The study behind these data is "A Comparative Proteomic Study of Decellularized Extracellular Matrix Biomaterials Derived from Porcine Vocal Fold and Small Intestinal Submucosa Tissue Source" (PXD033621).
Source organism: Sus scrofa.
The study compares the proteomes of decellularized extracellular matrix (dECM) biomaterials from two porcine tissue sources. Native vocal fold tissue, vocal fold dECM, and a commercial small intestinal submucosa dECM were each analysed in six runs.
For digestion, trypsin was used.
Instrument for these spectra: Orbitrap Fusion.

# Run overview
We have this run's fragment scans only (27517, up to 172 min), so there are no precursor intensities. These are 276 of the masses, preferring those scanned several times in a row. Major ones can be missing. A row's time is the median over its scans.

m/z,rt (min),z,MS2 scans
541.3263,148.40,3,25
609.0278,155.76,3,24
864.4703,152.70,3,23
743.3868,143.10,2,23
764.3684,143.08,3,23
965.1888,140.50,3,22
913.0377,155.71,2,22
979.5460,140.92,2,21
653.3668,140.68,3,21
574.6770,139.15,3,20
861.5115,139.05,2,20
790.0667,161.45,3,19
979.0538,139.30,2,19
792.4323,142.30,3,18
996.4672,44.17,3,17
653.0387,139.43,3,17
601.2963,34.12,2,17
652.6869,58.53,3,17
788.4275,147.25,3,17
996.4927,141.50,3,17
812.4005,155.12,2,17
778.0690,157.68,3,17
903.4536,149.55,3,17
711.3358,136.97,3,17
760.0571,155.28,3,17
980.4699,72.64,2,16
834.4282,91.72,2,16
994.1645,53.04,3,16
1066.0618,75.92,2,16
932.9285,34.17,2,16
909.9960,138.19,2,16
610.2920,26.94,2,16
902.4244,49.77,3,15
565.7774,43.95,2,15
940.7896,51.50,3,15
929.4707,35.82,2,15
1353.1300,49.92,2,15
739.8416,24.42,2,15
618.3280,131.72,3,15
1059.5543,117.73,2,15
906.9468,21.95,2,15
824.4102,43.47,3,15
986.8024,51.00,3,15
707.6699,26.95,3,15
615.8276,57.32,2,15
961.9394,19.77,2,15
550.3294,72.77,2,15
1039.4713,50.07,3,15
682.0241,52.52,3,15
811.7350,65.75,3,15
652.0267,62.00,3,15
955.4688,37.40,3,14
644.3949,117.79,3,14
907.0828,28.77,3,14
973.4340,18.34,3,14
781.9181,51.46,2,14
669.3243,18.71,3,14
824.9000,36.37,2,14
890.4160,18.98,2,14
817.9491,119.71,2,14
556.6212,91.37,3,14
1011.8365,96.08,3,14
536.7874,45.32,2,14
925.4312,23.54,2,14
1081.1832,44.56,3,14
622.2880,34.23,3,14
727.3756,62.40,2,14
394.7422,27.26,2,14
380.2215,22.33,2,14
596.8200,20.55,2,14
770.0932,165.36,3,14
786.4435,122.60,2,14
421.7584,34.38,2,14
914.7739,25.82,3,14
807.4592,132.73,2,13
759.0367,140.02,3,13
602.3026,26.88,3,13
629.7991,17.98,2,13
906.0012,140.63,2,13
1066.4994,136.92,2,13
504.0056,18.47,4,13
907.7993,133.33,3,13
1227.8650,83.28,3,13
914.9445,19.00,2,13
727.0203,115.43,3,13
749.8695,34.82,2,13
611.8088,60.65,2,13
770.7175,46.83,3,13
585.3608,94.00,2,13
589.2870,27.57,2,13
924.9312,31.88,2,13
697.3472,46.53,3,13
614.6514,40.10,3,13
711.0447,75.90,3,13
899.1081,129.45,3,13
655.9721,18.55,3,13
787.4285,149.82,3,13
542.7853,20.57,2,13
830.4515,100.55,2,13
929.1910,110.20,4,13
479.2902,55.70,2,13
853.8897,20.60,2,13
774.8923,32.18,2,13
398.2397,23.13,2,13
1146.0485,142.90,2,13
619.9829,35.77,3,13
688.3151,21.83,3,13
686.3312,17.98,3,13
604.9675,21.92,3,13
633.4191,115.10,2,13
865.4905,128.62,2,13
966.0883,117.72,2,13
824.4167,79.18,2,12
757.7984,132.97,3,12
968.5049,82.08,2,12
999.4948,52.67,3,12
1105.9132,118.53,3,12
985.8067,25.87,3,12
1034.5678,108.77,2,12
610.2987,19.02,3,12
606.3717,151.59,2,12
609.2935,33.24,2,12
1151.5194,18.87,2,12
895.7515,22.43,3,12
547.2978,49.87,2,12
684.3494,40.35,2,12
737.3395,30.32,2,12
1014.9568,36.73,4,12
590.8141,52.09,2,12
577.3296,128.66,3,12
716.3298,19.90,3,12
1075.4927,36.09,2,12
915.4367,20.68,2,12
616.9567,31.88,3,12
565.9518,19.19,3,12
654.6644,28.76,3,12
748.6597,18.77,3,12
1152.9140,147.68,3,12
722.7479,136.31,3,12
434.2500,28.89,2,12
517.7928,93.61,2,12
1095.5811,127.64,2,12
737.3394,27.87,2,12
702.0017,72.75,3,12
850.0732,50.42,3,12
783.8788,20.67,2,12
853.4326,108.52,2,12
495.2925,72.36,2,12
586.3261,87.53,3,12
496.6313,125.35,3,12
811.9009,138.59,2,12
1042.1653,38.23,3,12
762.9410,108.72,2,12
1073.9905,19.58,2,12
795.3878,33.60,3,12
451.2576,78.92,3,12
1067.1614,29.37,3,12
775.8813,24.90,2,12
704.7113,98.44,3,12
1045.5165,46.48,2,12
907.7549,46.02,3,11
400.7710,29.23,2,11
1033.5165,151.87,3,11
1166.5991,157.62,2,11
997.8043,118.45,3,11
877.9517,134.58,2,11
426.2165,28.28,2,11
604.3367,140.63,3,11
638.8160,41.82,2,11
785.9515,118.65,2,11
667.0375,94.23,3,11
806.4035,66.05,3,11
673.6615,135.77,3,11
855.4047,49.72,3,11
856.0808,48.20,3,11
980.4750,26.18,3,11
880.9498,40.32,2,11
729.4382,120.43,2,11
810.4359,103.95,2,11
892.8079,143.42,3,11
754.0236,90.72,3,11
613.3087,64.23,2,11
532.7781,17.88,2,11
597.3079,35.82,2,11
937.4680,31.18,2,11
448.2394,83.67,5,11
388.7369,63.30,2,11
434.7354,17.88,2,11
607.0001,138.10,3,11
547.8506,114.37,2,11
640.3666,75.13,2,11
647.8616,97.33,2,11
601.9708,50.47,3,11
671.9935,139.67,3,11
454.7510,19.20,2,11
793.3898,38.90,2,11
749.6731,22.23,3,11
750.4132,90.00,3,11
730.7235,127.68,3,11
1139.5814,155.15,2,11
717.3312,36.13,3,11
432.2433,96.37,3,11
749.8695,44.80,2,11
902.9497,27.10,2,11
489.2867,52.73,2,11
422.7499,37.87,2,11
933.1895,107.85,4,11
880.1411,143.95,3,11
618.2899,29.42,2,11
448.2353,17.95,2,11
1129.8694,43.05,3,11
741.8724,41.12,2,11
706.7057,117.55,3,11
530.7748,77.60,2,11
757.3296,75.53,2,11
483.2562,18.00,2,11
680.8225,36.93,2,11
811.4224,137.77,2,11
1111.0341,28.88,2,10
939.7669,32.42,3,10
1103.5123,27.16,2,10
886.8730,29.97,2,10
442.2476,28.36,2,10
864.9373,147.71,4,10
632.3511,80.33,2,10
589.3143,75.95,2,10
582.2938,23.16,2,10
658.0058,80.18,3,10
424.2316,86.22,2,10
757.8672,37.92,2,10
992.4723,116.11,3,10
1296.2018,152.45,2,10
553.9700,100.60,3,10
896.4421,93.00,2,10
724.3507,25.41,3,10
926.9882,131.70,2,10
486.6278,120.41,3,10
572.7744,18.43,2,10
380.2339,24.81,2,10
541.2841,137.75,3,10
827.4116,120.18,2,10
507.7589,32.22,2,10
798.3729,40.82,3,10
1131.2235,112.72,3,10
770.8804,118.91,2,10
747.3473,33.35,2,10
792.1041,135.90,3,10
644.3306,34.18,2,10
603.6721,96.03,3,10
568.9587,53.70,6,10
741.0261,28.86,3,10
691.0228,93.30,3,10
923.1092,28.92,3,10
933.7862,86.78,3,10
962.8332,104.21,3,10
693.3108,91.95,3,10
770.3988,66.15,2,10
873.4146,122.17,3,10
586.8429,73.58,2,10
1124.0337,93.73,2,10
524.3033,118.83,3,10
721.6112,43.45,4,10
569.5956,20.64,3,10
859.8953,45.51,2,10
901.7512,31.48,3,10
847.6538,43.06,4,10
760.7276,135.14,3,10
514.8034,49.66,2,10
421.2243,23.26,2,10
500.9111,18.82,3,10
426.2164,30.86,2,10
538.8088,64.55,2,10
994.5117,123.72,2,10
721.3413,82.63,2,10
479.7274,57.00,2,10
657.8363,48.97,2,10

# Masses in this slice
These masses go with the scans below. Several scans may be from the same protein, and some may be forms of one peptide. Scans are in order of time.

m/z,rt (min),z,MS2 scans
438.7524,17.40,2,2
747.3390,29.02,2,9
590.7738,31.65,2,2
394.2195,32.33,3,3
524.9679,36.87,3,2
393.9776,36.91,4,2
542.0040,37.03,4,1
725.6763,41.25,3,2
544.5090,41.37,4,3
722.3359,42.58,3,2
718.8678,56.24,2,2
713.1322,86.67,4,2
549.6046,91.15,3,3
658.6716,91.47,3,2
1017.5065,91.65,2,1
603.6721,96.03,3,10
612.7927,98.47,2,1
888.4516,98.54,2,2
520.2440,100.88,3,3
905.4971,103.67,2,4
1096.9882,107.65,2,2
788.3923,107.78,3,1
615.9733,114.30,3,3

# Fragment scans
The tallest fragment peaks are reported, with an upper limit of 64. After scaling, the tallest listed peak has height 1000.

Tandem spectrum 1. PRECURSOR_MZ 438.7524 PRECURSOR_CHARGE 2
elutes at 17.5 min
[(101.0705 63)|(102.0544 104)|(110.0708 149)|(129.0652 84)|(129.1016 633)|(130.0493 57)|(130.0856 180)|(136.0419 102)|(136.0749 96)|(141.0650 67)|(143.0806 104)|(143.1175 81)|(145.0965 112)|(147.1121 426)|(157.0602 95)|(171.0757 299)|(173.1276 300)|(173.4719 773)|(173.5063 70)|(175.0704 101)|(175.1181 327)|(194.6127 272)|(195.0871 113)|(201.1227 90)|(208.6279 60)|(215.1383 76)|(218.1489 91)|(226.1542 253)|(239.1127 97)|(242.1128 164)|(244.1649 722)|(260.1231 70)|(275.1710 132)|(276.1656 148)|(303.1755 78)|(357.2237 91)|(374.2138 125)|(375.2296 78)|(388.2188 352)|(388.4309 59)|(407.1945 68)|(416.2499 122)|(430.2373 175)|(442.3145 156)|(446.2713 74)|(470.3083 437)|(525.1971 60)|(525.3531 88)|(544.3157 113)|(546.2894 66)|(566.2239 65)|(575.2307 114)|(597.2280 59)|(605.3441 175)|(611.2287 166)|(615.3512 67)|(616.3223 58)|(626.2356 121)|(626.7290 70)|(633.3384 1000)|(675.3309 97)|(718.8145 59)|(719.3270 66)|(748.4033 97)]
Peak labels:
  147.1121 y1 +K
  244.1649 y2 +P
  407.1945 y3 +M[+31.9898]
  357.2237 b3 +RVT
  470.3083 b4 +I
  633.3384 b5 +M[+31.9898]
  129.1016 y1-H2O
  130.0856 y1-NH3
  226.1542 y2-H2O
  442.3145 a4
  605.3441 a5
  430.2373 prec-NH3^2+
Hits:
- RVTIM[+31.9898]PK, 0.90
Protein: Histone H3.3 (H3-3A, Q71LE2)

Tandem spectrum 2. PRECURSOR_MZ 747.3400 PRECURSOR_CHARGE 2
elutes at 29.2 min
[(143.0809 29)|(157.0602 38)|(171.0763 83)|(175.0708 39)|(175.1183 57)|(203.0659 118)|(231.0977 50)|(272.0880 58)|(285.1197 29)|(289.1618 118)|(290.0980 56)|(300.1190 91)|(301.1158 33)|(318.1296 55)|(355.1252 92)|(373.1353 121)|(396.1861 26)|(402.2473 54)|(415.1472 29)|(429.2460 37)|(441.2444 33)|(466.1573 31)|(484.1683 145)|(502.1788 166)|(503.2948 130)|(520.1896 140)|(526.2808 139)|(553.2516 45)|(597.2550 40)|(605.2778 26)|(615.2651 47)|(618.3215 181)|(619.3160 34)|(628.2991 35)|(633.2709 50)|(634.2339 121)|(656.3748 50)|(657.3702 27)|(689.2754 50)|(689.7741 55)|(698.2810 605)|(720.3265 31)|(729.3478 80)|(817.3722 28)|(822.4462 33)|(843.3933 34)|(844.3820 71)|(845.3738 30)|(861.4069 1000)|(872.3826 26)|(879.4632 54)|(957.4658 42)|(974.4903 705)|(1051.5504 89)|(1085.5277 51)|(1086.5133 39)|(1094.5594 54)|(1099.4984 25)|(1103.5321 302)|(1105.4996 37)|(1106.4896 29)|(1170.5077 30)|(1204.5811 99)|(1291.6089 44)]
Peak labels:
  175.1183 y1 +R
  289.1618 y2 +N
  402.2473 y3 +I
  503.2948 y4 +T
  618.3215 y5 +D
  861.4069 y7 +DQ
  974.4903 y8 +I
  1103.5321 y9 +E
  1204.5811 y10 +T
  1291.6089 y11 +S
  203.0659 b2 +SD
  290.0980 b3 +S
  520.1896 b5 +TE
  633.2709 b6 +I
  729.3478 y6-NH3
  843.3933 y7-H2O
  844.3820 y7-NH3
  957.4658 y8-NH3
  1085.5277 y9-H2O
  1086.5133 y9-NH3
  272.0880 b3-H2O
  373.1353 b4-H2O
  502.1788 b5-H2O
  615.2651 b6-H2O
  175.0708 a2
  605.2778 a6
  231.0977 internal TE
  300.1190 internal STE-H2O
  318.1296 internal STE
Hits:
- SDSTEIDQDTINR, 0.99
Protein: Collagen alpha-2(VI) chain (A0A480W6C8)

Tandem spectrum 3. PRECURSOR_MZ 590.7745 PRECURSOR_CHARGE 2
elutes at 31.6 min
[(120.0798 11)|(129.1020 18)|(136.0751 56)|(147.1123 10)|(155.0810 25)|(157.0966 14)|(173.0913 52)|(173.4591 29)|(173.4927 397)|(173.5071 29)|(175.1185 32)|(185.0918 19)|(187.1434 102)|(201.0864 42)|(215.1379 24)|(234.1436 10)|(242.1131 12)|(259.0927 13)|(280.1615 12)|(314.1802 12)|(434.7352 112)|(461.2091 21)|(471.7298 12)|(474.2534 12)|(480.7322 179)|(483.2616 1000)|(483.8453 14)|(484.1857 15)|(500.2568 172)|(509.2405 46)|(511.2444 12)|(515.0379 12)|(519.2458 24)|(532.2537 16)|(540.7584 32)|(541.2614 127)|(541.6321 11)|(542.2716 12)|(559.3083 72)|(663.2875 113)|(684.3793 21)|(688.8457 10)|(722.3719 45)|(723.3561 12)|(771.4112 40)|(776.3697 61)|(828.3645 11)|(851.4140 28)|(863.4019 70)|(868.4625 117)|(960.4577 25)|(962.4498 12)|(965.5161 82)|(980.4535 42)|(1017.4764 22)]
Peak labels:
  175.1185 y1 +R
  500.2568 y5
  663.2875 y6 +M[+31.9898]
  776.3697 y7 +L
  863.4019 y8 +S
  960.4577 y9 +P
  480.7322 y9^2+
  1017.4764 y10 +G
  509.2405 y10^2+
  471.7298 y9-H2O^2+
  242.1131 internal GPS
  461.2091 internal PSLM[+31.9898]
  136.0751 imm. Y
Hits:
- YGPSLM[+31.9898]PGGNR, 0.90
Protein: 6-phosphogluconate dehydrogenase, decarboxylating (A0A8D0T0X3)

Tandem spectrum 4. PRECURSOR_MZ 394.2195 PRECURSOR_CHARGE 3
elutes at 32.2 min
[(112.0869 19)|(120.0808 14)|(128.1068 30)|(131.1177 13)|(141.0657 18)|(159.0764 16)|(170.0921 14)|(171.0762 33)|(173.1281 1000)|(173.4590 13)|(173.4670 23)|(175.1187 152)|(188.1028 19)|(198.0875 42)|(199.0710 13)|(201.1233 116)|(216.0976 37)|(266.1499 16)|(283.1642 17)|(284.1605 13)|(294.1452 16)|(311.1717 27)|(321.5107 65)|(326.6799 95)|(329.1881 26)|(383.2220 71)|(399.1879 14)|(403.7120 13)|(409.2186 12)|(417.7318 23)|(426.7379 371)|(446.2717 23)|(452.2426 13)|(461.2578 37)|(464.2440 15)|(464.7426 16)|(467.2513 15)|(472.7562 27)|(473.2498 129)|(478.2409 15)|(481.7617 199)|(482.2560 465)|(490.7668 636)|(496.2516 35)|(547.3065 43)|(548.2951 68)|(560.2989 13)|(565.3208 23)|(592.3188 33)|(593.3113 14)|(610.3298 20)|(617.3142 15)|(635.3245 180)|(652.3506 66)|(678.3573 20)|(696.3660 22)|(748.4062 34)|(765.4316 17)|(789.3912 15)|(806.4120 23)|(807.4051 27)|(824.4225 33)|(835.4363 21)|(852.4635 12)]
Peak labels:
  175.1187 y1 +R
  565.3208 y4 +SFR
  283.1642 y4^2+
  652.3506 y5 +S
  326.6799 y5^2+
  765.4316 y6 +I
  383.2220 y6^2+
  852.4635 y7 +S
  426.7379 y7^2+
  490.7668 y8^2+ +Q
  547.3065 y9^2+ +L
  201.1233 b2 +SL
  461.2578 y3-NH3
  548.2951 y4-NH3
  635.3245 y5-NH3
  748.4062 y6-NH3
  835.4363 y7-NH3
  417.7318 y7-H2O^2+
  481.7617 y8-H2O^2+
  482.2560 y8-NH3^2+
  311.1717 b3-H2O
  399.1879 b4-NH3
  173.1281 a2
  188.1028 internal QS-CO
  198.0875 internal QS-H2O
  216.0976 internal QS
  478.2409 internal SSFR
  112.0869 imm. R-NH3
  120.0808 imm. F
Hits:
- SLQSISSFRR, 0.99
Protein: Collagen alpha-2(VI) chain (A0A480W6C8)

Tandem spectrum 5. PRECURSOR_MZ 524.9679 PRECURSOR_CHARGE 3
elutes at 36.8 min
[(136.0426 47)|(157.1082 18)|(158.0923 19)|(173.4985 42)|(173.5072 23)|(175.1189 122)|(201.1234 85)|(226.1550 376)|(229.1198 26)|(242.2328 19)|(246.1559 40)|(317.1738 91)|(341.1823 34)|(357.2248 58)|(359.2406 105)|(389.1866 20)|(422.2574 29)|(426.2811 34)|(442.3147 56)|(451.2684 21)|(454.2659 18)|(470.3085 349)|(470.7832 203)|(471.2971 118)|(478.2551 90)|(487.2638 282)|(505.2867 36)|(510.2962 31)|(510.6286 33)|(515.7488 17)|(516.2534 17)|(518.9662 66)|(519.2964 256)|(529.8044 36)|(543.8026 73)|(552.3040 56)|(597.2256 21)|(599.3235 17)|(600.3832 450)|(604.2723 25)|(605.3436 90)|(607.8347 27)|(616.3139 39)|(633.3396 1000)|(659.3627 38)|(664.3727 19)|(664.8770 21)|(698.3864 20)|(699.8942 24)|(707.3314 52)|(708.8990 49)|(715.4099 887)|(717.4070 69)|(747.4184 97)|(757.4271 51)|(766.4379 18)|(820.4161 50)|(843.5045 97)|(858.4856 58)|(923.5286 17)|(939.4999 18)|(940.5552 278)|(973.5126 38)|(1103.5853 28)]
Compared with scan 1, the neutral mass is about 696.39 Da heavier. Shared peaks include that scan's b3, b4 and b5. Shifted by that mass: scan 1's y1 to 843.5045 (y7 here), y2 to 940.5552 (y8 here), y3 to 1103.5853 (y9 here).
Peak labels:
  175.1189 y1 +R
  246.1559 y2 +A
  359.2406 y3 +L
  600.3832 y5 +IQ
  715.4099 y6 +D
  843.5045 y7 +K
  422.2574 y7^2+
  940.5552 y8 +P
  470.7832 y8^2+
  1103.5853 y9 +M[+31.9898]
  552.3040 y9^2+
  659.3627 y11^2+ +TI
  708.8990 y12^2+ +V
  357.2248 b3 +RVT
  470.3085 b4 +I
  633.3396 b5 +M[+31.9898]
  317.1738 b5^2+
  858.4856 b7 +PK
  973.5126 b8 +D
  487.2638 b8^2+
  543.8026 b9^2+ +I
  607.8347 b10^2+ +Q
  664.3727 b11^2+ +L
  699.8942 b12^2+ +A
  157.1082 y1-H2O
  158.0923 y1-NH3
  698.3864 y6-NH3
  923.5286 y8-NH3
  616.3139 b5-NH3
  478.2551 b8-H2O^2+
  599.3235 b10-NH3^2+
  442.3147 a4
  605.3436 a5
  518.9662 prec-H2O^3+
  519.2964 prec-NH3^3+
  201.1234 internal VT
  226.1550 internal PK
  229.1198 internal DI
  341.1823 internal PKD
  389.1866 internal M[+31.9898]PK
  454.2659 internal PKDI
  664.8770 b11^2+ 13C
Hits:
- RVTIM[+31.9898]PKDIQLAR, 0.90
Protein: Histone H3.3 (H3-3A, Q71LE2)

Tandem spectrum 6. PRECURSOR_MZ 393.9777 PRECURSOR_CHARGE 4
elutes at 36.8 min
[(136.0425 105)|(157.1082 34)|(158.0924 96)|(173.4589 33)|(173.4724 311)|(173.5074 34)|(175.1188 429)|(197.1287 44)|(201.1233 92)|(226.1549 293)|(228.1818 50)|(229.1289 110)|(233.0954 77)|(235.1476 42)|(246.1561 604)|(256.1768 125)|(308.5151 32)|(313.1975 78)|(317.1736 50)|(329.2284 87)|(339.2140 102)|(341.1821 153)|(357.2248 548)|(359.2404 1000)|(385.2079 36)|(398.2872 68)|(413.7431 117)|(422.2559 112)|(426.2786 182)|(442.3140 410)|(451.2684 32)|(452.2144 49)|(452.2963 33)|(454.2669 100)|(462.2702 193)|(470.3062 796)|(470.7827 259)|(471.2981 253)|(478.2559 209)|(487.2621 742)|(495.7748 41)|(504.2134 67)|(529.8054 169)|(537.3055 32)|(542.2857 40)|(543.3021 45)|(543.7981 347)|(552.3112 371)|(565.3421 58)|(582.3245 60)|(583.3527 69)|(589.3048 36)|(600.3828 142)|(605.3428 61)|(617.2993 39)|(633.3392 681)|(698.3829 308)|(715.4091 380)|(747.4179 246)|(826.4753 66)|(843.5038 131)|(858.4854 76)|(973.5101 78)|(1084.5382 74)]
The same neutral mass as scan 5, at another charge and at about the same time. Shared peaks include scan 5's y1, y2, y3, y5, y6, y7, y7^2+ and y8^2+.
Peak labels:
  175.1188 y1 +R
  246.1561 y2 +A
  359.2404 y3 +L
  600.3828 y5 +IQ
  715.4091 y6 +D
  843.5038 y7 +K
  422.2559 y7^2+
  470.7827 y8^2+ +P
  256.1768 b2 +RV
  357.2248 b3 +T
  470.3062 b4 +I
  633.3392 b5 +M[+31.9898]
  317.1736 b5^2+
  858.4854 b7 +PK
  973.5101 b8 +D
  487.2621 b8^2+
  543.7981 b9^2+ +I
  157.1082 y1-H2O
  158.0924 y1-NH3
  229.1289 y2-NH3
  583.3527 y5-NH3
  698.3829 y6-NH3
  826.4753 y7-NH3
  413.7431 y7-NH3^2+
  462.2702 y8-NH3^2+
  339.2140 b3-H2O
  452.2963 b4-H2O
  478.2559 b8-H2O^2+
  228.1818 a2
  329.2284 a3
  442.3140 a4
  605.3428 a5
  201.1233 internal VT
  226.1549 internal PK
  341.1821 internal PKD
  454.2669 internal PKDI
  504.2134 internal M[+31.9898]PKD
  582.3245 internal PKDIQ
Hits:
- RVTIM[+31.9898]PKDIQLAR, 0.90
Protein: Histone H3.3 (H3-3A, Q71LE2)

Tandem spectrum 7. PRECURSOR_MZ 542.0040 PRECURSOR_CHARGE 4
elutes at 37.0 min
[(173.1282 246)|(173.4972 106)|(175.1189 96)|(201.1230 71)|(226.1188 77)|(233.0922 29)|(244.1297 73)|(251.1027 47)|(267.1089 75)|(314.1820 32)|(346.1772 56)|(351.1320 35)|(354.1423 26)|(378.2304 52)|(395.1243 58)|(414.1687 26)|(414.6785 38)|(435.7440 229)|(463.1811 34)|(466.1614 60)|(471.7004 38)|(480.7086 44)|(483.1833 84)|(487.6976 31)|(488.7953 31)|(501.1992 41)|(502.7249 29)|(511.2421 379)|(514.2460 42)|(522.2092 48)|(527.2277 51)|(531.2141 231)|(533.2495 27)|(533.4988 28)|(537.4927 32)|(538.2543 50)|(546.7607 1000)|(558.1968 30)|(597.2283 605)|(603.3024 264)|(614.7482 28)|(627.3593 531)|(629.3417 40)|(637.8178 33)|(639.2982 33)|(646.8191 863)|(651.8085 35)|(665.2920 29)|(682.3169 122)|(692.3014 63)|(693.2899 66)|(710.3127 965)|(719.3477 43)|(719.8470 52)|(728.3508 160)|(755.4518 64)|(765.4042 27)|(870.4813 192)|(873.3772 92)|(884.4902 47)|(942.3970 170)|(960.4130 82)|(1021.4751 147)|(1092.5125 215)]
Peak labels:
  175.1189 y1 +R
  627.3593 y5
  314.1820 y5^2+
  755.4518 y6 +K
  378.2304 y6^2+
  870.4813 y7 +D
  435.7440 y7^2+
  1021.4751 y8 +C[+47.9847]
  511.2421 y8^2+
  1092.5125 y9 +A
  546.7607 y9^2+
  603.3024 y10^2+ +I
  646.8191 y11^2+ +S
  728.3508 y12^2+ +Y
  267.1089 b2 +HE
  354.1423 b3 +S
  483.1833 b4 +E
  597.2283 b5 +N
  710.3127 b6 +L
  873.3772 b7 +Y
  960.4130 b8 +S
  480.7086 b8^2+
  502.7249 y8-NH3^2+
  637.8178 y11-H2O^2+
  719.3477 y12-H2O^2+
  233.0922 b4-H2O^2+
  692.3014 b6-H2O
  693.2899 b6-NH3
  942.3970 b8-H2O
  471.7004 b8-H2O^2+
  682.3169 a6
  173.1282 internal SI-CO
  201.1230 internal SI
  226.1188 internal PQ
  244.1297 internal DK
  251.1027 internal YS
  395.1243 internal C[+47.9847]DK
  466.1614 internal AC[+47.9847]DK
  719.8470 y12-H2O^2+ 13C
Hits:
- HESENLYSIAC[+47.9847]DKPQQVR, 0.90
Protein: Collagen alpha-2(VI) chain (A0A480W6C8)

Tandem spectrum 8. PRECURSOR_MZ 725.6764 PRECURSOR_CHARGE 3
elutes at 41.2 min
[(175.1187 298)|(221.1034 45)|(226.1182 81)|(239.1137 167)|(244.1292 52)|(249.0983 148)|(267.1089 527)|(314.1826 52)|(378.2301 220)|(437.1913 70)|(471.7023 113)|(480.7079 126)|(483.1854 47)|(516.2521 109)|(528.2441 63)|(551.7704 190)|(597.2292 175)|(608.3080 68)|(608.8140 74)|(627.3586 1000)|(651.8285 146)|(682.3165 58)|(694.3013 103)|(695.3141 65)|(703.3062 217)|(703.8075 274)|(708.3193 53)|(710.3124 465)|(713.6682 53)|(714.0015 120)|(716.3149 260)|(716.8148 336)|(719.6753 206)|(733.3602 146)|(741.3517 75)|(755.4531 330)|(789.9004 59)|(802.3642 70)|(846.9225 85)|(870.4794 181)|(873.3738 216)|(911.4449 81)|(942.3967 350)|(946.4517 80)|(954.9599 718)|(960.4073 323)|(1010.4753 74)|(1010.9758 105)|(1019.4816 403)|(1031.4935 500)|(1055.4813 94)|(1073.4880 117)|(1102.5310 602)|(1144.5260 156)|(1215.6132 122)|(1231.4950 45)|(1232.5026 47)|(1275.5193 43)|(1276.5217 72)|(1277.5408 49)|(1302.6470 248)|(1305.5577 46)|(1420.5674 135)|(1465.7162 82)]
Compared with scan 7, this peptide measures about 10.02 Da heavier. Shared peaks include scan 7's b8, b8^2+, y1, y5, y5^2+, y6, y6^2+ and y7. Shifted by that mass, divided by the ion's charge: that scan's y8 to 1031.4935, y8^2+ to 516.2521, y9 to 1102.5310, y9^2+ to 551.7704, y10^2+ to 608.3080.
Peak labels:
  175.1187 y1 +R
  627.3586 y5
  314.1826 y5^2+
  755.4531 y6 +K
  378.2301 y6^2+
  870.4794 y7 +D
  1031.4935 y8 +C[+58.0055]
  516.2521 y8^2+
  1102.5310 y9 +A
  551.7704 y9^2+
  1215.6132 y10 +I
  608.3080 y10^2+
  1302.6470 y11 +S
  651.8285 y11^2+
  1465.7162 y12 +Y
  733.3602 y12^2+
  789.9004 y13^2+ +L
  846.9225 y14^2+ +N
  911.4449 y15^2+ +E
  954.9599 y16^2+ +S
  1019.4816 y17^2+ +E
  267.1089 b2 +HE
  483.1854 b4 +SE
  597.2292 b5 +N
  710.3124 b6 +L
  873.3738 b7 +Y
  437.1913 b7^2+
  960.4073 b8 +S
  480.7079 b8^2+
  1073.4880 b9 +I
  1144.5260 b10 +A
  1420.5674 b12 +C[+58.0055]D
  946.4517 y16-NH3^2+
  1010.4753 y17-H2O^2+
  1010.9758 y17-NH3^2+
  249.0983 b2-H2O
  942.3967 b8-H2O
  471.7023 b8-H2O^2+
  1055.4813 b9-H2O
  528.2441 b9-H2O^2+
  239.1137 a2
  682.3165 a6
  719.6753 prec-H2O^3+
  226.1182 internal PQ
  244.1292 internal DK
  608.8140 y10^2+ 13C
Hits:
- HESENLYSIAC[+58.0055]DKPQQVR, 0.99
Protein: Collagen alpha-2(VI) chain (A0A480W6C8)

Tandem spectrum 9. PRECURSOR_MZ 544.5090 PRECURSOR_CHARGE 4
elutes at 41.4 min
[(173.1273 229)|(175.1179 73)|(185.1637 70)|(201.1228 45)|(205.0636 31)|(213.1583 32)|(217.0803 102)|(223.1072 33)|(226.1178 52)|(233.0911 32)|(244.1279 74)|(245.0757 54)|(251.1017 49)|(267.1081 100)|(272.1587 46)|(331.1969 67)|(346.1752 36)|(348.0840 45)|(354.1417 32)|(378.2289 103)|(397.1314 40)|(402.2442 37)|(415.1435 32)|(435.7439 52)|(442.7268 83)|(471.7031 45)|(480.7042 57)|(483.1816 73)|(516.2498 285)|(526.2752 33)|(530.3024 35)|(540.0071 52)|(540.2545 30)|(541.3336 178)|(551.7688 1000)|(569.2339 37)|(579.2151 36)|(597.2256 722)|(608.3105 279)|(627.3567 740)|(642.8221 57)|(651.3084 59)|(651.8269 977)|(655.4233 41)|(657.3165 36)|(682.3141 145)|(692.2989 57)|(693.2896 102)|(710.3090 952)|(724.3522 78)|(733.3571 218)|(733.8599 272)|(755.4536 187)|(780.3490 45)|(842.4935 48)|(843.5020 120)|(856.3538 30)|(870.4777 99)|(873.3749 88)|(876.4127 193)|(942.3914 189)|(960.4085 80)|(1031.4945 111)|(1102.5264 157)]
Same neutral mass as scan 8, in a different charge state and at about the same time. The peaks in common include that scan's y7, y8, y8^2+, y9, y9^2+, y10^2+, y11^2+ and y12^2+.
Peak labels:
  175.1179 y1 +R
  402.2442 y3 +QV
  530.3024 y4 +Q
  627.3567 y5 +P
  755.4536 y6 +K
  378.2289 y6^2+
  870.4777 y7 +D
  435.7439 y7^2+
  1031.4945 y8 +C[+58.0055]
  516.2498 y8^2+
  1102.5264 y9 +A
  551.7688 y9^2+
  608.3105 y10^2+ +I
  651.8269 y11^2+ +S
  733.3571 y12^2+ +Y
  267.1081 b2 +HE
  354.1417 b3 +S
  483.1816 b4 +E
  597.2256 b5 +N
  710.3090 b6 +L
  873.3749 b7 +Y
  960.4085 b8 +S
  480.7042 b8^2+
  642.8221 y11-H2O^2+
  724.3522 y12-H2O^2+
  233.0911 b4-H2O^2+
  579.2151 b5-H2O
  692.2989 b6-H2O
  693.2896 b6-NH3
  856.3538 b7-NH3
  942.3914 b8-H2O
  471.7031 b8-H2O^2+
  569.2339 a5
  682.3141 a6
  540.0071 prec-H2O^4+
  540.2545 prec-NH3^4+
  173.1273 internal SI-CO
  201.1228 internal SI
  217.0803 internal ES
  223.1072 internal YS-CO
  226.1178 internal PQ
  244.1279 internal DK
  251.1017 internal YS
  272.1587 internal SIA
  348.0840 internal AC[+58.0055]D
  733.8599 y12^2+ 13C
Hits:
- HESENLYSIAC[+58.0055]DKPQQVR, 0.99
Protein: Collagen alpha-2(VI) chain (A0A480W6C8)

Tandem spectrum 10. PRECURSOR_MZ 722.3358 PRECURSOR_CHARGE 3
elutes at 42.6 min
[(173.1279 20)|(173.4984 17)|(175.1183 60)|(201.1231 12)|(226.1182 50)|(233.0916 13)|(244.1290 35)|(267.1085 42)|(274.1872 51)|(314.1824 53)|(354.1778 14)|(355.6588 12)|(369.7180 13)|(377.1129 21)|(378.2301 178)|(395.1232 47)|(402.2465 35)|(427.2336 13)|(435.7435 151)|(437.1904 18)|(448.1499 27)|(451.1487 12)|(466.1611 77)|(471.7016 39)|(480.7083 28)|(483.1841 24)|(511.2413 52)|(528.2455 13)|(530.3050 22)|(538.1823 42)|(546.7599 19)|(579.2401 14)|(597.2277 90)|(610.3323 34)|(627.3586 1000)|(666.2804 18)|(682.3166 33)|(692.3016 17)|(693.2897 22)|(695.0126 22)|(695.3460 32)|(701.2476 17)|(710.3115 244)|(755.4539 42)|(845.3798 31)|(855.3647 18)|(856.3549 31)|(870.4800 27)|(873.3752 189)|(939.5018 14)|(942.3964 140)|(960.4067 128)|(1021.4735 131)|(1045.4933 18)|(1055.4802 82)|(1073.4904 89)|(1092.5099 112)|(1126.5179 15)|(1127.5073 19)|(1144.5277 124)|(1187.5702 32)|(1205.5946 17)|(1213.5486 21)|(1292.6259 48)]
Same neutral mass as scan 7, at another charge, but 6 min later. Shared peaks include that scan's y6, y6^2+, y7, y7^2+, y8, y8^2+, y9 and y9^2+.
Peak labels:
  175.1183 y1 +R
  274.1872 y2 +V
  402.2465 y3 +Q
  530.3050 y4 +Q
  627.3586 y5 +P
  314.1824 y5^2+
  755.4539 y6 +K
  378.2301 y6^2+
  870.4800 y7 +D
  435.7435 y7^2+
  1021.4735 y8 +C[+47.9847]
  511.2413 y8^2+
  1092.5099 y9 +A
  546.7599 y9^2+
  1205.5946 y10 +I
  1292.6259 y11 +S
  267.1085 b2 +HE
  483.1841 b4 +SE
  597.2277 b5 +N
  710.3115 b6 +L
  355.6588 b6^2+
  873.3752 b7 +Y
  437.1904 b7^2+
  960.4067 b8 +S
  480.7083 b8^2+
  1073.4904 b9 +I
  1144.5277 b10 +A
  610.3323 y5-NH3
  369.7180 y6-NH3^2+
  427.2336 y7-NH3^2+
  233.0916 b4-H2O^2+
  692.3016 b6-H2O
  693.2897 b6-NH3
  855.3647 b7-H2O
  856.3549 b7-NH3
  942.3964 b8-H2O
  471.7016 b8-H2O^2+
  1055.4802 b9-H2O
  528.2455 b9-H2O^2+
  1126.5179 b10-H2O
  1127.5073 b10-NH3
  682.3166 a6
  845.3798 a7
  1045.4933 a9
  173.1279 internal SI-CO
  201.1231 internal SI
  226.1182 internal PQ
  244.1290 internal DK
  354.1778 internal PQQ
  395.1232 internal C[+47.9847]DK
  451.1487 internal IAC[+47.9847]D
  466.1611 internal AC[+47.9847]DK
Hits:
- HESENLYSIAC[+47.9847]DKPQQVR, 0.90
Protein: Collagen alpha-2(VI) chain (A0A480W6C8)

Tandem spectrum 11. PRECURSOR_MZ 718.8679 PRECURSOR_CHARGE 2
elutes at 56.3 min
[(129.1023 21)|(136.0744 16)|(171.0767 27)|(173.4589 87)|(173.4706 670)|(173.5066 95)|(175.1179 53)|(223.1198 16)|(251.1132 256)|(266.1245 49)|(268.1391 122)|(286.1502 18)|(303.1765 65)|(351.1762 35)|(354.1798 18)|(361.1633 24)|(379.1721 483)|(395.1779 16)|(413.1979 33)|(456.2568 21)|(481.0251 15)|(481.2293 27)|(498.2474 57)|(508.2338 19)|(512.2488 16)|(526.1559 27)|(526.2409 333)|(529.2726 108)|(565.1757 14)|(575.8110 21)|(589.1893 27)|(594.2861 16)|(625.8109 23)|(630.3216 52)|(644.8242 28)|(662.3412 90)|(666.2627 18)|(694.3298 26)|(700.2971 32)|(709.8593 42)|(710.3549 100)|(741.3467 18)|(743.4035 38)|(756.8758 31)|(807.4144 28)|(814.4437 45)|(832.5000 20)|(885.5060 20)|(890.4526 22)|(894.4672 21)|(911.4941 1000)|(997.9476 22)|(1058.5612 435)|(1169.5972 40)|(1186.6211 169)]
Peak labels:
  175.1179 y1 +R
  303.1765 y2 +Q
  529.2726 y4 +PE
  630.3216 y5 +T
  743.4035 y6 +L
  814.4437 y7 +A
  911.4941 y8 +P
  1058.5612 y9 +F
  1186.6211 y10 +Q
  662.3412 y11^2+ +H
  251.1132 b2 +[+42.0106]-AH
  379.1721 b3 +Q
  526.2409 b4 +F
  694.3298 b6 +PA
  807.4144 b7 +L
  286.1502 y2-NH3
  512.2488 y4-NH3
  894.4672 y8-NH3
  1169.5972 y10-NH3
  361.1633 b3-H2O
  508.2338 b4-H2O
  890.4526 b8-H2O
  223.1198 a2
  351.1762 a3
  498.2474 a4
  709.8593 prec-H2O^2+
  710.3549 prec-NH3^2+
  266.1245 internal HQ
Hits:
- [+42.0106]-AHQFPALTPEQR, 0.99
Protein: Fructose-bisphosphate aldolase (ALDOB, A0A286ZZC9)

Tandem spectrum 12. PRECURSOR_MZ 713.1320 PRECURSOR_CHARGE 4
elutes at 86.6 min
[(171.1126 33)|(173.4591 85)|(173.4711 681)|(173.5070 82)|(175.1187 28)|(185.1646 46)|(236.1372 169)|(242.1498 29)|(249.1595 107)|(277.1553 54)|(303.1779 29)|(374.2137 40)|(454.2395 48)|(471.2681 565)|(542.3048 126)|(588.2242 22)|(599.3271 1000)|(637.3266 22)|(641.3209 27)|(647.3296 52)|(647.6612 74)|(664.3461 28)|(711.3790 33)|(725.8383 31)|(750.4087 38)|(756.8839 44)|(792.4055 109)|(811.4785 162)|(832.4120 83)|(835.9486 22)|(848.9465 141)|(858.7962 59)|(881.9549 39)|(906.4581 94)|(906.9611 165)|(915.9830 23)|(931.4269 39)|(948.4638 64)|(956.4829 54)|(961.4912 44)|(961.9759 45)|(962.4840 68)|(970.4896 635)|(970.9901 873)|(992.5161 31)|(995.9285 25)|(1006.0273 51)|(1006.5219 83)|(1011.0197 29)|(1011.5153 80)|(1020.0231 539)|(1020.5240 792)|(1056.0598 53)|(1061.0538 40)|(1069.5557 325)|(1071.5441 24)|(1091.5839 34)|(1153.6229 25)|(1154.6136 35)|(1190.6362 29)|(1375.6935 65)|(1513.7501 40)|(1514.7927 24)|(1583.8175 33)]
Peak labels:
  175.1187 y1 +R
  303.1779 y3 +GA
  374.2137 y4 +A
  471.2681 y5 +P
  236.1372 y5^2+
  542.3048 y6 +A
  599.3271 y7 +G
  811.4785 y9 +VL
  1153.6229 y12 +N[+0.9840]QV
  277.1553 b2 +YL
  948.4638 b8
  1375.6935 b13
  756.8839 b14^2+ +H
  792.4055 b15^2+ +A
  848.9465 b16^2+ +I
  906.4581 b17^2+ +N[+0.9840]
  970.4896 b18^2+ +Q
  647.3296 b18^3+
  1020.0231 b19^2+ +V
  1069.5557 b20^2+ +V
  1154.6136 b22^2+ +LG
  454.2395 y5-NH3
  931.4269 b8-NH3
  961.4912 b18-H2O^2+
  961.9759 b18-NH3^2+
  1011.0197 b19-H2O^2+
  1011.5153 b19-NH3^2+
  1061.0538 b20-NH3^2+
  249.1595 a2
  171.1126 internal GI
  242.1498 internal LGA
  647.6612 b18^3+ 13C
  906.9611 b17^2+ 13C
  962.4840 b18-NH3^2+ 13C
  970.9901 b18^2+ 13C
  1020.5240 b19^2+ 13C
Hits:
- YLNSFSHVGTGIVHAIN[+0.9840]QVVLGAPAGAR, 0.95
Protein: Collagen alpha-2(VI) chain (A0A480W6C8)

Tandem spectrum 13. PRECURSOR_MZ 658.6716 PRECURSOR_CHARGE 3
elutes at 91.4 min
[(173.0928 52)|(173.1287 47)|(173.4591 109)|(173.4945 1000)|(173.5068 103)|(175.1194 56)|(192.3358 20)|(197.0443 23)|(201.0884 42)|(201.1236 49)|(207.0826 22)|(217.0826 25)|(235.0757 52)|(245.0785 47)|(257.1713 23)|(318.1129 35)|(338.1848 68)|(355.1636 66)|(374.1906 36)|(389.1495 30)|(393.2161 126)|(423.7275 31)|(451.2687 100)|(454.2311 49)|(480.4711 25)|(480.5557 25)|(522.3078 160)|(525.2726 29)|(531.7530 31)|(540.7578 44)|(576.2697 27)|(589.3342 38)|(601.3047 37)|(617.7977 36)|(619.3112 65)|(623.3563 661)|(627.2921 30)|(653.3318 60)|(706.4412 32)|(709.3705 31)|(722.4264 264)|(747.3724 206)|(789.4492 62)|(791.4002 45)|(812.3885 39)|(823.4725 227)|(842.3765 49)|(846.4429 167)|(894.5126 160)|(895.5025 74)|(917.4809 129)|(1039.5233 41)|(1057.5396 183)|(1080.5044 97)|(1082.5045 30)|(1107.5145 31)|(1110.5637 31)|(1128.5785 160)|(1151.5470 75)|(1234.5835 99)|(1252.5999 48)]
Peak labels:
  175.1194 y1 +R
  338.1848 y2 +Y
  451.2687 y3 +L
  522.3078 y4 +A
  623.3563 y5 +T
  722.4264 y6 +V
  823.4725 y7 +T
  894.5126 y8 +A
  1057.5396 y9 +M[+31.9898]
  1128.5785 y10 +A
  791.4002 y14^2+
  393.2161 b3 +KYT
  619.3112 b5 +PE
  747.3724 b6 +Q
  374.1906 b6^2+
  846.4429 b7 +V
  423.7275 b7^2+
  917.4809 b8 +A
  1080.5044 b9 +M[+31.9898]
  540.7578 b9^2+
  1151.5470 b10 +A
  576.2697 b10^2+
  1252.5999 b11 +T
  1039.5233 y9-H2O
  1110.5637 y10-H2O
  601.3047 b5-H2O
  531.7530 b9-H2O^2+
  1234.5835 b11-H2O
  617.7977 b11-H2O^2+
  173.0928 internal AT
  173.1287 internal TV-CO
  201.1236 internal TV
  207.0826 internal AM[+31.9898]-CO
  235.0757 internal AM[+31.9898]
  355.1636 internal PEQ
  454.2311 internal PEQV
  525.2726 internal PEQVA
Hits:
- KYTPEQVAM[+31.9898]ATVTALYR, 0.90
Protein: Fructose-bisphosphate aldolase (ALDOB, A0A286ZZC9)

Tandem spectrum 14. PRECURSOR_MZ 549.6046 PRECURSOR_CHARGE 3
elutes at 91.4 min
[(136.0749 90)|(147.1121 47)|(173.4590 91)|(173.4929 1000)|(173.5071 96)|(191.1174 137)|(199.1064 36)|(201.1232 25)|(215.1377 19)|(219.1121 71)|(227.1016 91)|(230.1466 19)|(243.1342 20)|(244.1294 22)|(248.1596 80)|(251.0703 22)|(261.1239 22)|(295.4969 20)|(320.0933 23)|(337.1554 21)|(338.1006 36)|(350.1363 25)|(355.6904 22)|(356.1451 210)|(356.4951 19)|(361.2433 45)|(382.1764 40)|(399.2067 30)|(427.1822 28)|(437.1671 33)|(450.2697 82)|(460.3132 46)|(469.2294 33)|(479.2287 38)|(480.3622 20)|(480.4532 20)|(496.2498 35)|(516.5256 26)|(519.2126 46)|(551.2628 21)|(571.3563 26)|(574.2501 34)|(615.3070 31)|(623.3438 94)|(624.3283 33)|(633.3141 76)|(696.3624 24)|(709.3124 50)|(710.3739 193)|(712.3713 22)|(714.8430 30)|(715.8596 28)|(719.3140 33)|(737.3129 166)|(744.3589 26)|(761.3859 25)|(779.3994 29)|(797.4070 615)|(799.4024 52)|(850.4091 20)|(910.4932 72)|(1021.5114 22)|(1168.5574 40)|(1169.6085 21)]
Peak labels:
  147.1121 y1 +K
  248.1596 y2 +T
  361.2433 y3 +L
  460.3132 y4 +V
  623.3438 y5 +M[+31.9898]
  710.3739 y6 +S
  355.6904 y6^2+
  797.4070 y7 +S
  399.2067 y7^2+
  910.4932 y8 +I
  633.3141 y11^2+ +PEE
  714.8430 y12^2+ +Y
  219.1121 b2 +AF
  382.1764 b3 +Y
  479.2287 b4 +P
  737.3129 b6 +EE
  230.1466 y2-H2O
  779.3994 y7-H2O
  1021.5114 y9-H2O
  191.1174 a2
  199.1064 internal PE-CO
  201.1232 internal IS
  215.1377 internal LT
  227.1016 internal PE
  243.1342 internal EI
  251.0703 internal SM[+31.9898]
  261.1239 internal YP
  320.0933 internal SSM[+31.9898]-H2O
  338.1006 internal SSM[+31.9898]
  350.1363 internal SM[+31.9898]V
  356.1451 internal PEE
  437.1671 internal SSM[+31.9898]V
  469.2294 internal PEEI
  136.0749 imm. Y
Hits:
- AFYPEEISSM[+31.9898]VLTK, 0.90
Protein: Heat shock 70 kDa protein 1B (HSPA1B, Q6S4N2) (or a close relative)

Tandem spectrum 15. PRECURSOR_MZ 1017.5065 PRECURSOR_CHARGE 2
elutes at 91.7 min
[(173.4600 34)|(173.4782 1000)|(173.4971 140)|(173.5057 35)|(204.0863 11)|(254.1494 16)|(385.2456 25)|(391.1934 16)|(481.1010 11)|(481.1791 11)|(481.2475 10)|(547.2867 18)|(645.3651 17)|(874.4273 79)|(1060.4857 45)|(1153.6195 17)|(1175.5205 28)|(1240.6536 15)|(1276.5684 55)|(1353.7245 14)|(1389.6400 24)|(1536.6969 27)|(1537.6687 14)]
Peak labels:
  391.1934 y3 +TDR
  547.2867 y5 +GV
  874.4273 y8 +PTE
  1060.4857 y10 +GE
  1175.5205 y11 +D
  1276.5684 y12 +T
  1389.6400 y13 +L
  1536.6969 y14 +M[+15.9949]
  385.2456 b4
  645.3651 b6 +IM[+15.9949]
  254.1494 b3-H2O
Hits:
- ASILIM[+15.9949]LTDGEPTEGVTDR, 0.99
Protein: Inter-alpha-trypsin inhibitor heavy chain H1 (ITIH1, Q29052)

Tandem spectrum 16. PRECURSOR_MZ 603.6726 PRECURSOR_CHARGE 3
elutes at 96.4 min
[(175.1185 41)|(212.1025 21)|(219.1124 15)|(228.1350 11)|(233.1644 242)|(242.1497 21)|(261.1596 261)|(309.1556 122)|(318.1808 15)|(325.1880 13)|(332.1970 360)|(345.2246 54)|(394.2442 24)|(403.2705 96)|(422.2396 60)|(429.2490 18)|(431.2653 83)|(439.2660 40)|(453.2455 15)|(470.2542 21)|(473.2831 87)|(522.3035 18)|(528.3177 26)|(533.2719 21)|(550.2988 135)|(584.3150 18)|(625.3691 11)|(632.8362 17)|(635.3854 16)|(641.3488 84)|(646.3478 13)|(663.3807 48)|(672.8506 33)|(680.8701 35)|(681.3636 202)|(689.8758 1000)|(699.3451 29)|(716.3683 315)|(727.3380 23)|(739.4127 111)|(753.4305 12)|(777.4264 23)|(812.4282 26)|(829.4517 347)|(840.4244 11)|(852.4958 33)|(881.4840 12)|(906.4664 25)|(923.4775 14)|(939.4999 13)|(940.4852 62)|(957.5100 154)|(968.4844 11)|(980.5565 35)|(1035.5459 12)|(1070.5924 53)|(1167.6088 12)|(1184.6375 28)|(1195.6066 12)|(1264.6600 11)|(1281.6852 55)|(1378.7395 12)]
Peak labels:
  175.1185 y1 +R
  345.2246 y3 +GL
  473.2831 y4 +Q
  716.3683 y6 +NE
  829.4517 y7 +L
  957.5100 y8 +Q
  1070.5924 y9 +L
  1184.6375 y10 +N
  1281.6852 y11 +P
  641.3488 y11^2+
  1378.7395 y12 +P
  689.8758 y12^2+
  261.1596 b2 +LF
  332.1970 b3 +A
  431.2653 b4 +V
  528.3177 b5 +P
  625.3691 b6 +P
  739.4127 b7 +N
  852.4958 b8 +L
  980.5565 b9 +Q
  584.3150 y5-H2O
  699.3451 y6-NH3
  812.4282 y7-NH3
  939.4999 y8-H2O
  940.4852 y8-NH3
  470.2542 y8-H2O^2+
  1167.6088 y10-NH3
  1264.6600 y11-NH3
  632.8362 y11-NH3^2+
  680.8701 y12-H2O^2+
  681.3636 y12-NH3^2+
  233.1644 a2
  403.2705 a4
  212.1025 internal PN
  219.1124 internal FA
  228.1350 internal NL
  242.1497 internal LQ
  309.1556 internal PPN
  318.1808 internal FAV
  325.1880 internal PNL
  422.2396 internal PPNL
  453.2455 internal PNLQ
  550.2988 internal PPNLQ
  663.3807 internal PPNLQL
Hits:
- LFAVPPNLQLNEQGLR, 0.99
Protein: Collagen alpha-2(VI) chain (A0A480W6C8)

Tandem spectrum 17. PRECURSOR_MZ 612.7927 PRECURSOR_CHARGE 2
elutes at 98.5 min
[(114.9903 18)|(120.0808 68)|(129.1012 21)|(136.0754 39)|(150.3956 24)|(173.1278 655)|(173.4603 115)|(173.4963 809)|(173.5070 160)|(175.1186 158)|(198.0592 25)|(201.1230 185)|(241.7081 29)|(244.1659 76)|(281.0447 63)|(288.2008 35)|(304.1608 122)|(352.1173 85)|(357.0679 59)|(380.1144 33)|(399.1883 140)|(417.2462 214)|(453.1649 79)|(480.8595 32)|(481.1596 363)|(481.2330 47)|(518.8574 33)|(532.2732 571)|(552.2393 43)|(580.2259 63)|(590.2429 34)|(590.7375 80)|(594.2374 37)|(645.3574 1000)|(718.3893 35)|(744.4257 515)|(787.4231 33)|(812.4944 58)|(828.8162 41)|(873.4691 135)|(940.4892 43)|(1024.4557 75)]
Peak labels:
  175.1186 y1 +R
  304.1608 y2 +E
  417.2462 y3 +L
  532.2732 y4 +D
  645.3574 y5 +L
  744.4257 y6 +V
  873.4691 y7 +E
  1024.4557 y8 +C[+47.9847]
  201.1230 b2 +SI
  352.1173 b3 +C[+47.9847]
  481.1596 b4 +E
  580.2259 b5 +V
  173.1278 a2
  453.1649 a4
  281.0447 internal C[+47.9847]E
  380.1144 internal C[+47.9847]EV
Hits:
- SIC[+47.9847]EVLDLER, 0.90
Protein: Protein DEK (A0A481DLZ1)

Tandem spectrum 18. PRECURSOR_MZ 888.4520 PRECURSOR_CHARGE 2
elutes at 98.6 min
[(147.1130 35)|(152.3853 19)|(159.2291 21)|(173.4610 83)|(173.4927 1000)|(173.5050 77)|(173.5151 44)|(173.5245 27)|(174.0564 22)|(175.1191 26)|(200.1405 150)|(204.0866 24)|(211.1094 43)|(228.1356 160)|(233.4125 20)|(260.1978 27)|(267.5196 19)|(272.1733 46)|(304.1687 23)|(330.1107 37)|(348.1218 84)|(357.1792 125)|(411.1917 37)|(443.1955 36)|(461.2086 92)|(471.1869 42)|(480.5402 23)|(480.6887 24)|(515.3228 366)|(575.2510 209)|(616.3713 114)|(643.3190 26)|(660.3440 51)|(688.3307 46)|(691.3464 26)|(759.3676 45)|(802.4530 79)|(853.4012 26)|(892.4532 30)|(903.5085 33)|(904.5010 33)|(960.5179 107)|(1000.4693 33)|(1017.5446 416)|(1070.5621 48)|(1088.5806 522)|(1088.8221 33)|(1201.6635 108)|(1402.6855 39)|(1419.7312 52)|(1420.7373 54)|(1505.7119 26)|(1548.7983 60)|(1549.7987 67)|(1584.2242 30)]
Peak labels:
  147.1130 y1 +K
  260.1978 y2 +L
  515.3228 y5 +PSA
  616.3713 y6 +T
  802.4530 y7 +W
  903.5085 y8 +T
  960.5179 y9 +G
  1017.5446 y10 +G
  1088.5806 y11 +A
  1201.6635 y12 +I
  1419.7312 y13 +W[+31.9898]
  1548.7983 y14 +E
  228.1356 b2 +NL
  357.1792 b3 +E
  575.2510 b4 +W[+31.9898]
  688.3307 b5 +I
  759.3676 b6 +A
  1070.5621 y11-H2O
  211.1094 b2-NH3
  200.1405 a2
  660.3440 a5
  330.1107 internal EW[+31.9898]-H2O
  348.1218 internal EW[+31.9898]
  443.1955 internal LEW[+31.9898]-H2O
  461.2086 internal LEW[+31.9898]
  1420.7373 y13 13C
  1549.7987 y14 13C
Hits:
- NLEW[+31.9898]IAGGTWTPSALK, 0.90
Protein: Collagen alpha-2(VI) chain (A0A480W6C8)

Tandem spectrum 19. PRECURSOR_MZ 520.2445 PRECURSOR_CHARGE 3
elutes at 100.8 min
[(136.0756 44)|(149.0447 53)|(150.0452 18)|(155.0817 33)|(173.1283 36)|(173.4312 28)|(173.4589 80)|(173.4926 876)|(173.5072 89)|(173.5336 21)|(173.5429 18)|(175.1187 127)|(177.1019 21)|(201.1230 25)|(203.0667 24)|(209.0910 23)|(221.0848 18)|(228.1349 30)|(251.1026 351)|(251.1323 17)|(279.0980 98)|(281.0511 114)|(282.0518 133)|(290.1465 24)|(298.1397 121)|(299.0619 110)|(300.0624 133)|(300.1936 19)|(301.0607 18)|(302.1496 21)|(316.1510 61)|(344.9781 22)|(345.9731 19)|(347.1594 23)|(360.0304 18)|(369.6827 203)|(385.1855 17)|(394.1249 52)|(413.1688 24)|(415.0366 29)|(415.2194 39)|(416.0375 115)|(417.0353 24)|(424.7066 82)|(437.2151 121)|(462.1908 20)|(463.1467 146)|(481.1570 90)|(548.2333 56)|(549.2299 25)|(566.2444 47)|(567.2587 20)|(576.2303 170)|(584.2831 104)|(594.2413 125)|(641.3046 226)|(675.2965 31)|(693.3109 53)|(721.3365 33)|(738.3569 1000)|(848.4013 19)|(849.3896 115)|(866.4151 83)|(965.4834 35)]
Peak labels:
  175.1187 y1 +R
  290.1465 y2 +D
  437.2151 y3 +F
  584.2831 y4 +F
  641.3046 y5 +G
  738.3569 y6 +P
  369.6827 y6^2+
  866.4151 y7 +Q
  965.4834 y8 +V
  279.0980 b2 +DY
  394.1249 b3 +D
  481.1570 b4 +S
  594.2413 b5 +L
  693.3109 b6 +V
  567.2587 y4-NH3
  721.3365 y6-NH3
  848.4013 y7-H2O
  849.3896 y7-NH3
  424.7066 y7-H2O^2+
  463.1467 b4-H2O
  576.2303 b5-H2O
  675.2965 b6-H2O
  251.1026 a2
  566.2444 a5
  155.0817 internal PG
  173.1283 internal SL-CO
  201.1230 internal SL
  203.0667 internal DS
  228.1349 internal VQ
  298.1397 internal DSL-H2O
  300.1936 internal SLV
  302.1496 internal PGF
  316.1510 internal DSL
  415.2194 internal DSLV
  136.0756 imm. Y
Hits:
- DYDSLVQPGFFDR, 0.99
Protein: Collagen alpha-2(VI) chain (A0A480W6C8)

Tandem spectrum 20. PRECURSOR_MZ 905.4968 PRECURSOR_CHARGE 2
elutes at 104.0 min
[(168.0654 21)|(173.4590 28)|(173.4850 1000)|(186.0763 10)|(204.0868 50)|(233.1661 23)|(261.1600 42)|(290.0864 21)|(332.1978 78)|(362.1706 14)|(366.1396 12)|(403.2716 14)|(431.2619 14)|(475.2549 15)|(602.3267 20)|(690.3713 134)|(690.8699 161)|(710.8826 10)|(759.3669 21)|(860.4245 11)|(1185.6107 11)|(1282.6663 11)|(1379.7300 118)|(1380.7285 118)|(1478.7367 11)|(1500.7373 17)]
Peak labels:
  602.3267 y5
  1185.6107 y10
  1282.6663 y11 +P
  1379.7300 y12 +P
  690.3713 y12^2+
  261.1600 b2 +LF
  332.1978 b3 +A
  431.2619 b4 +V
  233.1661 a2
  403.2716 a4
  690.8699 y12^2+ 13C
  1380.7285 y12 13C
Hits:
- LFAVPPNLQLN[+0.9840]EQGLR, 0.45
- LFAVPPN[+0.9840]LQLNEQGLR, 0.35
- LFAVPPNLQ[+0.9840]LNEQGLR, 0.10
The fragments leave the site open.
Protein: Collagen alpha-2(VI) chain (A0A480W6C8)

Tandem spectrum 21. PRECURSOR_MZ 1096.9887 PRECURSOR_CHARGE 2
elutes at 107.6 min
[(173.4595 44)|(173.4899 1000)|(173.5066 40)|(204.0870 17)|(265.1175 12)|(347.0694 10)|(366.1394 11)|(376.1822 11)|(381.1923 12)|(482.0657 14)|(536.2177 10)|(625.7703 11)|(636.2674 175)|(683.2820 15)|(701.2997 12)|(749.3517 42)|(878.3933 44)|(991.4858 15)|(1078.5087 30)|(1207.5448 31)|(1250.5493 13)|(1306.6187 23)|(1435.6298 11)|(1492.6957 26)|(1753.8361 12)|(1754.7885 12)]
Peak labels:
  376.1822 y3 +DNK
  636.2674 y5 +P[+15.9949]M[+15.9949]
  749.3517 y6 +L
  878.3933 y7 +E
  991.4858 y8 +I
  1078.5087 y9 +S
  1207.5448 y10 +E
  1306.6187 y11 +V
  1492.6957 y13 +GE
  701.2997 b6
  536.2177 b5-H2O
  683.2820 b6-H2O
  265.1175 a2
Hits:
- EYFGGFGEVESIELP[+15.9949]M[+15.9949]DNK, 0.90
Protein: Heterogeneous nuclear ribonucleoprotein D0 (HNRNPD, A0A8D1DH00)

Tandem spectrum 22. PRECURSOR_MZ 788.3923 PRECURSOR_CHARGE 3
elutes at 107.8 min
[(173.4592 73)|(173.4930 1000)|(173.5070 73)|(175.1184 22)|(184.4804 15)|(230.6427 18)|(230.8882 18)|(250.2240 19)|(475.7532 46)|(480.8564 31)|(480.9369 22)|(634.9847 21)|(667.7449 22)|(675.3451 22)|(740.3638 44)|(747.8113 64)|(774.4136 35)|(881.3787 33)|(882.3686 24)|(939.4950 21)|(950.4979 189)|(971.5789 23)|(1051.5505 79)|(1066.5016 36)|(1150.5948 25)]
Peak labels:
  175.1184 y1 +R
  740.3638 y6
  950.4979 y8 +PL
  475.7532 y8^2+
  1051.5505 y9 +T
  1150.5948 y10 +V
  1066.5016 b9
Hits:
- ALQM[+15.9949]SLDYQFVTPLTSM[+31.9898]TIR, 0.35
Protein: Inter-alpha-trypsin inhibitor heavy chain H1 (ITIH1, Q29052), if the peptide is right

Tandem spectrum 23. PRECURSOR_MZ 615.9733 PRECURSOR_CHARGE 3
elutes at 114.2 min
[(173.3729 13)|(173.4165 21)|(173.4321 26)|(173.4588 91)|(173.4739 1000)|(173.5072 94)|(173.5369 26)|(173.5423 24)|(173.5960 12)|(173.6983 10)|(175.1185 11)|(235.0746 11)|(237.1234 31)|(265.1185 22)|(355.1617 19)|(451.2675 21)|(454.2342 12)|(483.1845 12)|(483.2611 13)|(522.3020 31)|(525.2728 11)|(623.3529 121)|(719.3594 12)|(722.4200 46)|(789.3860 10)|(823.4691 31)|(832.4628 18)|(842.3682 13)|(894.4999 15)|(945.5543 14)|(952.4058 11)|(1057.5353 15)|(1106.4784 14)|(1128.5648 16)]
Relative to scan 13, this peptide measures about 128.09 Da lighter. Shared peaks include scan 13's y3, y4, y5, y6, y7, y8, y9 and y10. Shifted by that mass: scan 13's b3 to 265.1185 (b2 here), b8 to 789.3860 (b7 here), b9 to 952.4058 (b8 here).
Peak labels:
  175.1185 y1 +R
  451.2675 y3 +LY
  522.3020 y4 +A
  623.3529 y5 +T
  722.4200 y6 +V
  823.4691 y7 +T
  894.4999 y8 +A
  1057.5353 y9 +M[+31.9898]
  1128.5648 y10 +A
  265.1185 b2 +YT
  789.3860 b7
  952.4058 b8 +M[+31.9898]
  1106.4784 b10-H2O
  237.1234 a2
  355.1617 internal PEQ
Hits:
- YTPEQVAM[+31.9898]ATVTALYR, 0.90
Protein: Fructose-bisphosphate aldolase (ALDOB, A0A286ZZC9)

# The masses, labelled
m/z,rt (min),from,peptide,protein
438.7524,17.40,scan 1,RVTIM[+31.9898]PK,H3-3A
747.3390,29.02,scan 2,SDSTEIDQDTINR,Collagen alpha-2(VI) chain (A0A480W6C8)
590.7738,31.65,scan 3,YGPSLM[+31.9898]PGGNR,"6-phosphogluconate dehydrogenase, decarboxylating (A0A8D0T0X3)"
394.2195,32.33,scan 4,SLQSISSFRR,Collagen alpha-2(VI) chain (A0A480W6C8)
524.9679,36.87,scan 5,RVTIM[+31.9898]PKDIQLAR,H3-3A
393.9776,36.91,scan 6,RVTIM[+31.9898]PKDIQLAR,H3-3A
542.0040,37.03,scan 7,HESENLYSIAC[+47.9847]DKPQQVR,Collagen alpha-2(VI) chain (A0A480W6C8)
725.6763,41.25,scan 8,HESENLYSIAC[+58.0055]DKPQQVR,Collagen alpha-2(VI) chain (A0A480W6C8)
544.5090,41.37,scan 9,HESENLYSIAC[+58.0055]DKPQQVR,Collagen alpha-2(VI) chain (A0A480W6C8)
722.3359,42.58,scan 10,HESENLYSIAC[+47.9847]DKPQQVR,Collagen alpha-2(VI) chain (A0A480W6C8)
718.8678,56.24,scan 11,[+42.0106]-AHQFPALTPEQR,ALDOB
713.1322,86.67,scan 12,YLNSFSHVGTGIVHAIN[+0.9840]QVVLGAPAGAR,Collagen alpha-2(VI) chain (A0A480W6C8)
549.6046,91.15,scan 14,AFYPEEISSM[+31.9898]VLTK,HSPA1B (or a close relative)
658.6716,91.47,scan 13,KYTPEQVAM[+31.9898]ATVTALYR,ALDOB
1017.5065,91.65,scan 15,ASILIM[+15.9949]LTDGEPTEGVTDR,ITIH1
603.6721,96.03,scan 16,LFAVPPNLQLNEQGLR,Collagen alpha-2(VI) chain (A0A480W6C8)
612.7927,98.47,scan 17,SIC[+47.9847]EVLDLER,Protein DEK (A0A481DLZ1)
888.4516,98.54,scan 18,NLEW[+31.9898]IAGGTWTPSALK,Collagen alpha-2(VI) chain (A0A480W6C8)
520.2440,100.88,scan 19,DYDSLVQPGFFDR,Collagen alpha-2(VI) chain (A0A480W6C8)
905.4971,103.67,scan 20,LFAVPPNLQLN[+0.9840]EQGLR (site uncertain),Collagen alpha-2(VI) chain (A0A480W6C8)
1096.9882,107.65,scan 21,EYFGGFGEVESIELP[+15.9949]M[+15.9949]DNK,HNRNPD
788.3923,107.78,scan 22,ALQM[+15.9949]SLDYQFVTPLTSM[+31.9898]TIR (only a guess),"ITIH1, if the peptide is right"
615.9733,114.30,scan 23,YTPEQVAM[+31.9898]ATVTALYR,ALDOB

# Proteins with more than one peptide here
- Scans 1, 5 and 6: 2 peptides of Histone H3.3 (H3-3A, Q71LE2). These scans cover residues 117-129 of its 136 residues.
- Scans 2, 4, 7, 8, 9, 10, 12, 16, 18, 19 and 20: 7 peptides of Collagen alpha-2(VI) chain (A0A480W6C8). These scans cover residues 129-138, 195-210, 229-241, 701-716, 775-792, 918-945 and 1009-1021 of its 1027 residues.
- Scans 11, 13 and 23: 3 peptides of Fructose-bisphosphate aldolase (ALDOB, A0A286ZZC9). These scans cover residues 2-13 and 243-259 of its 368 residues.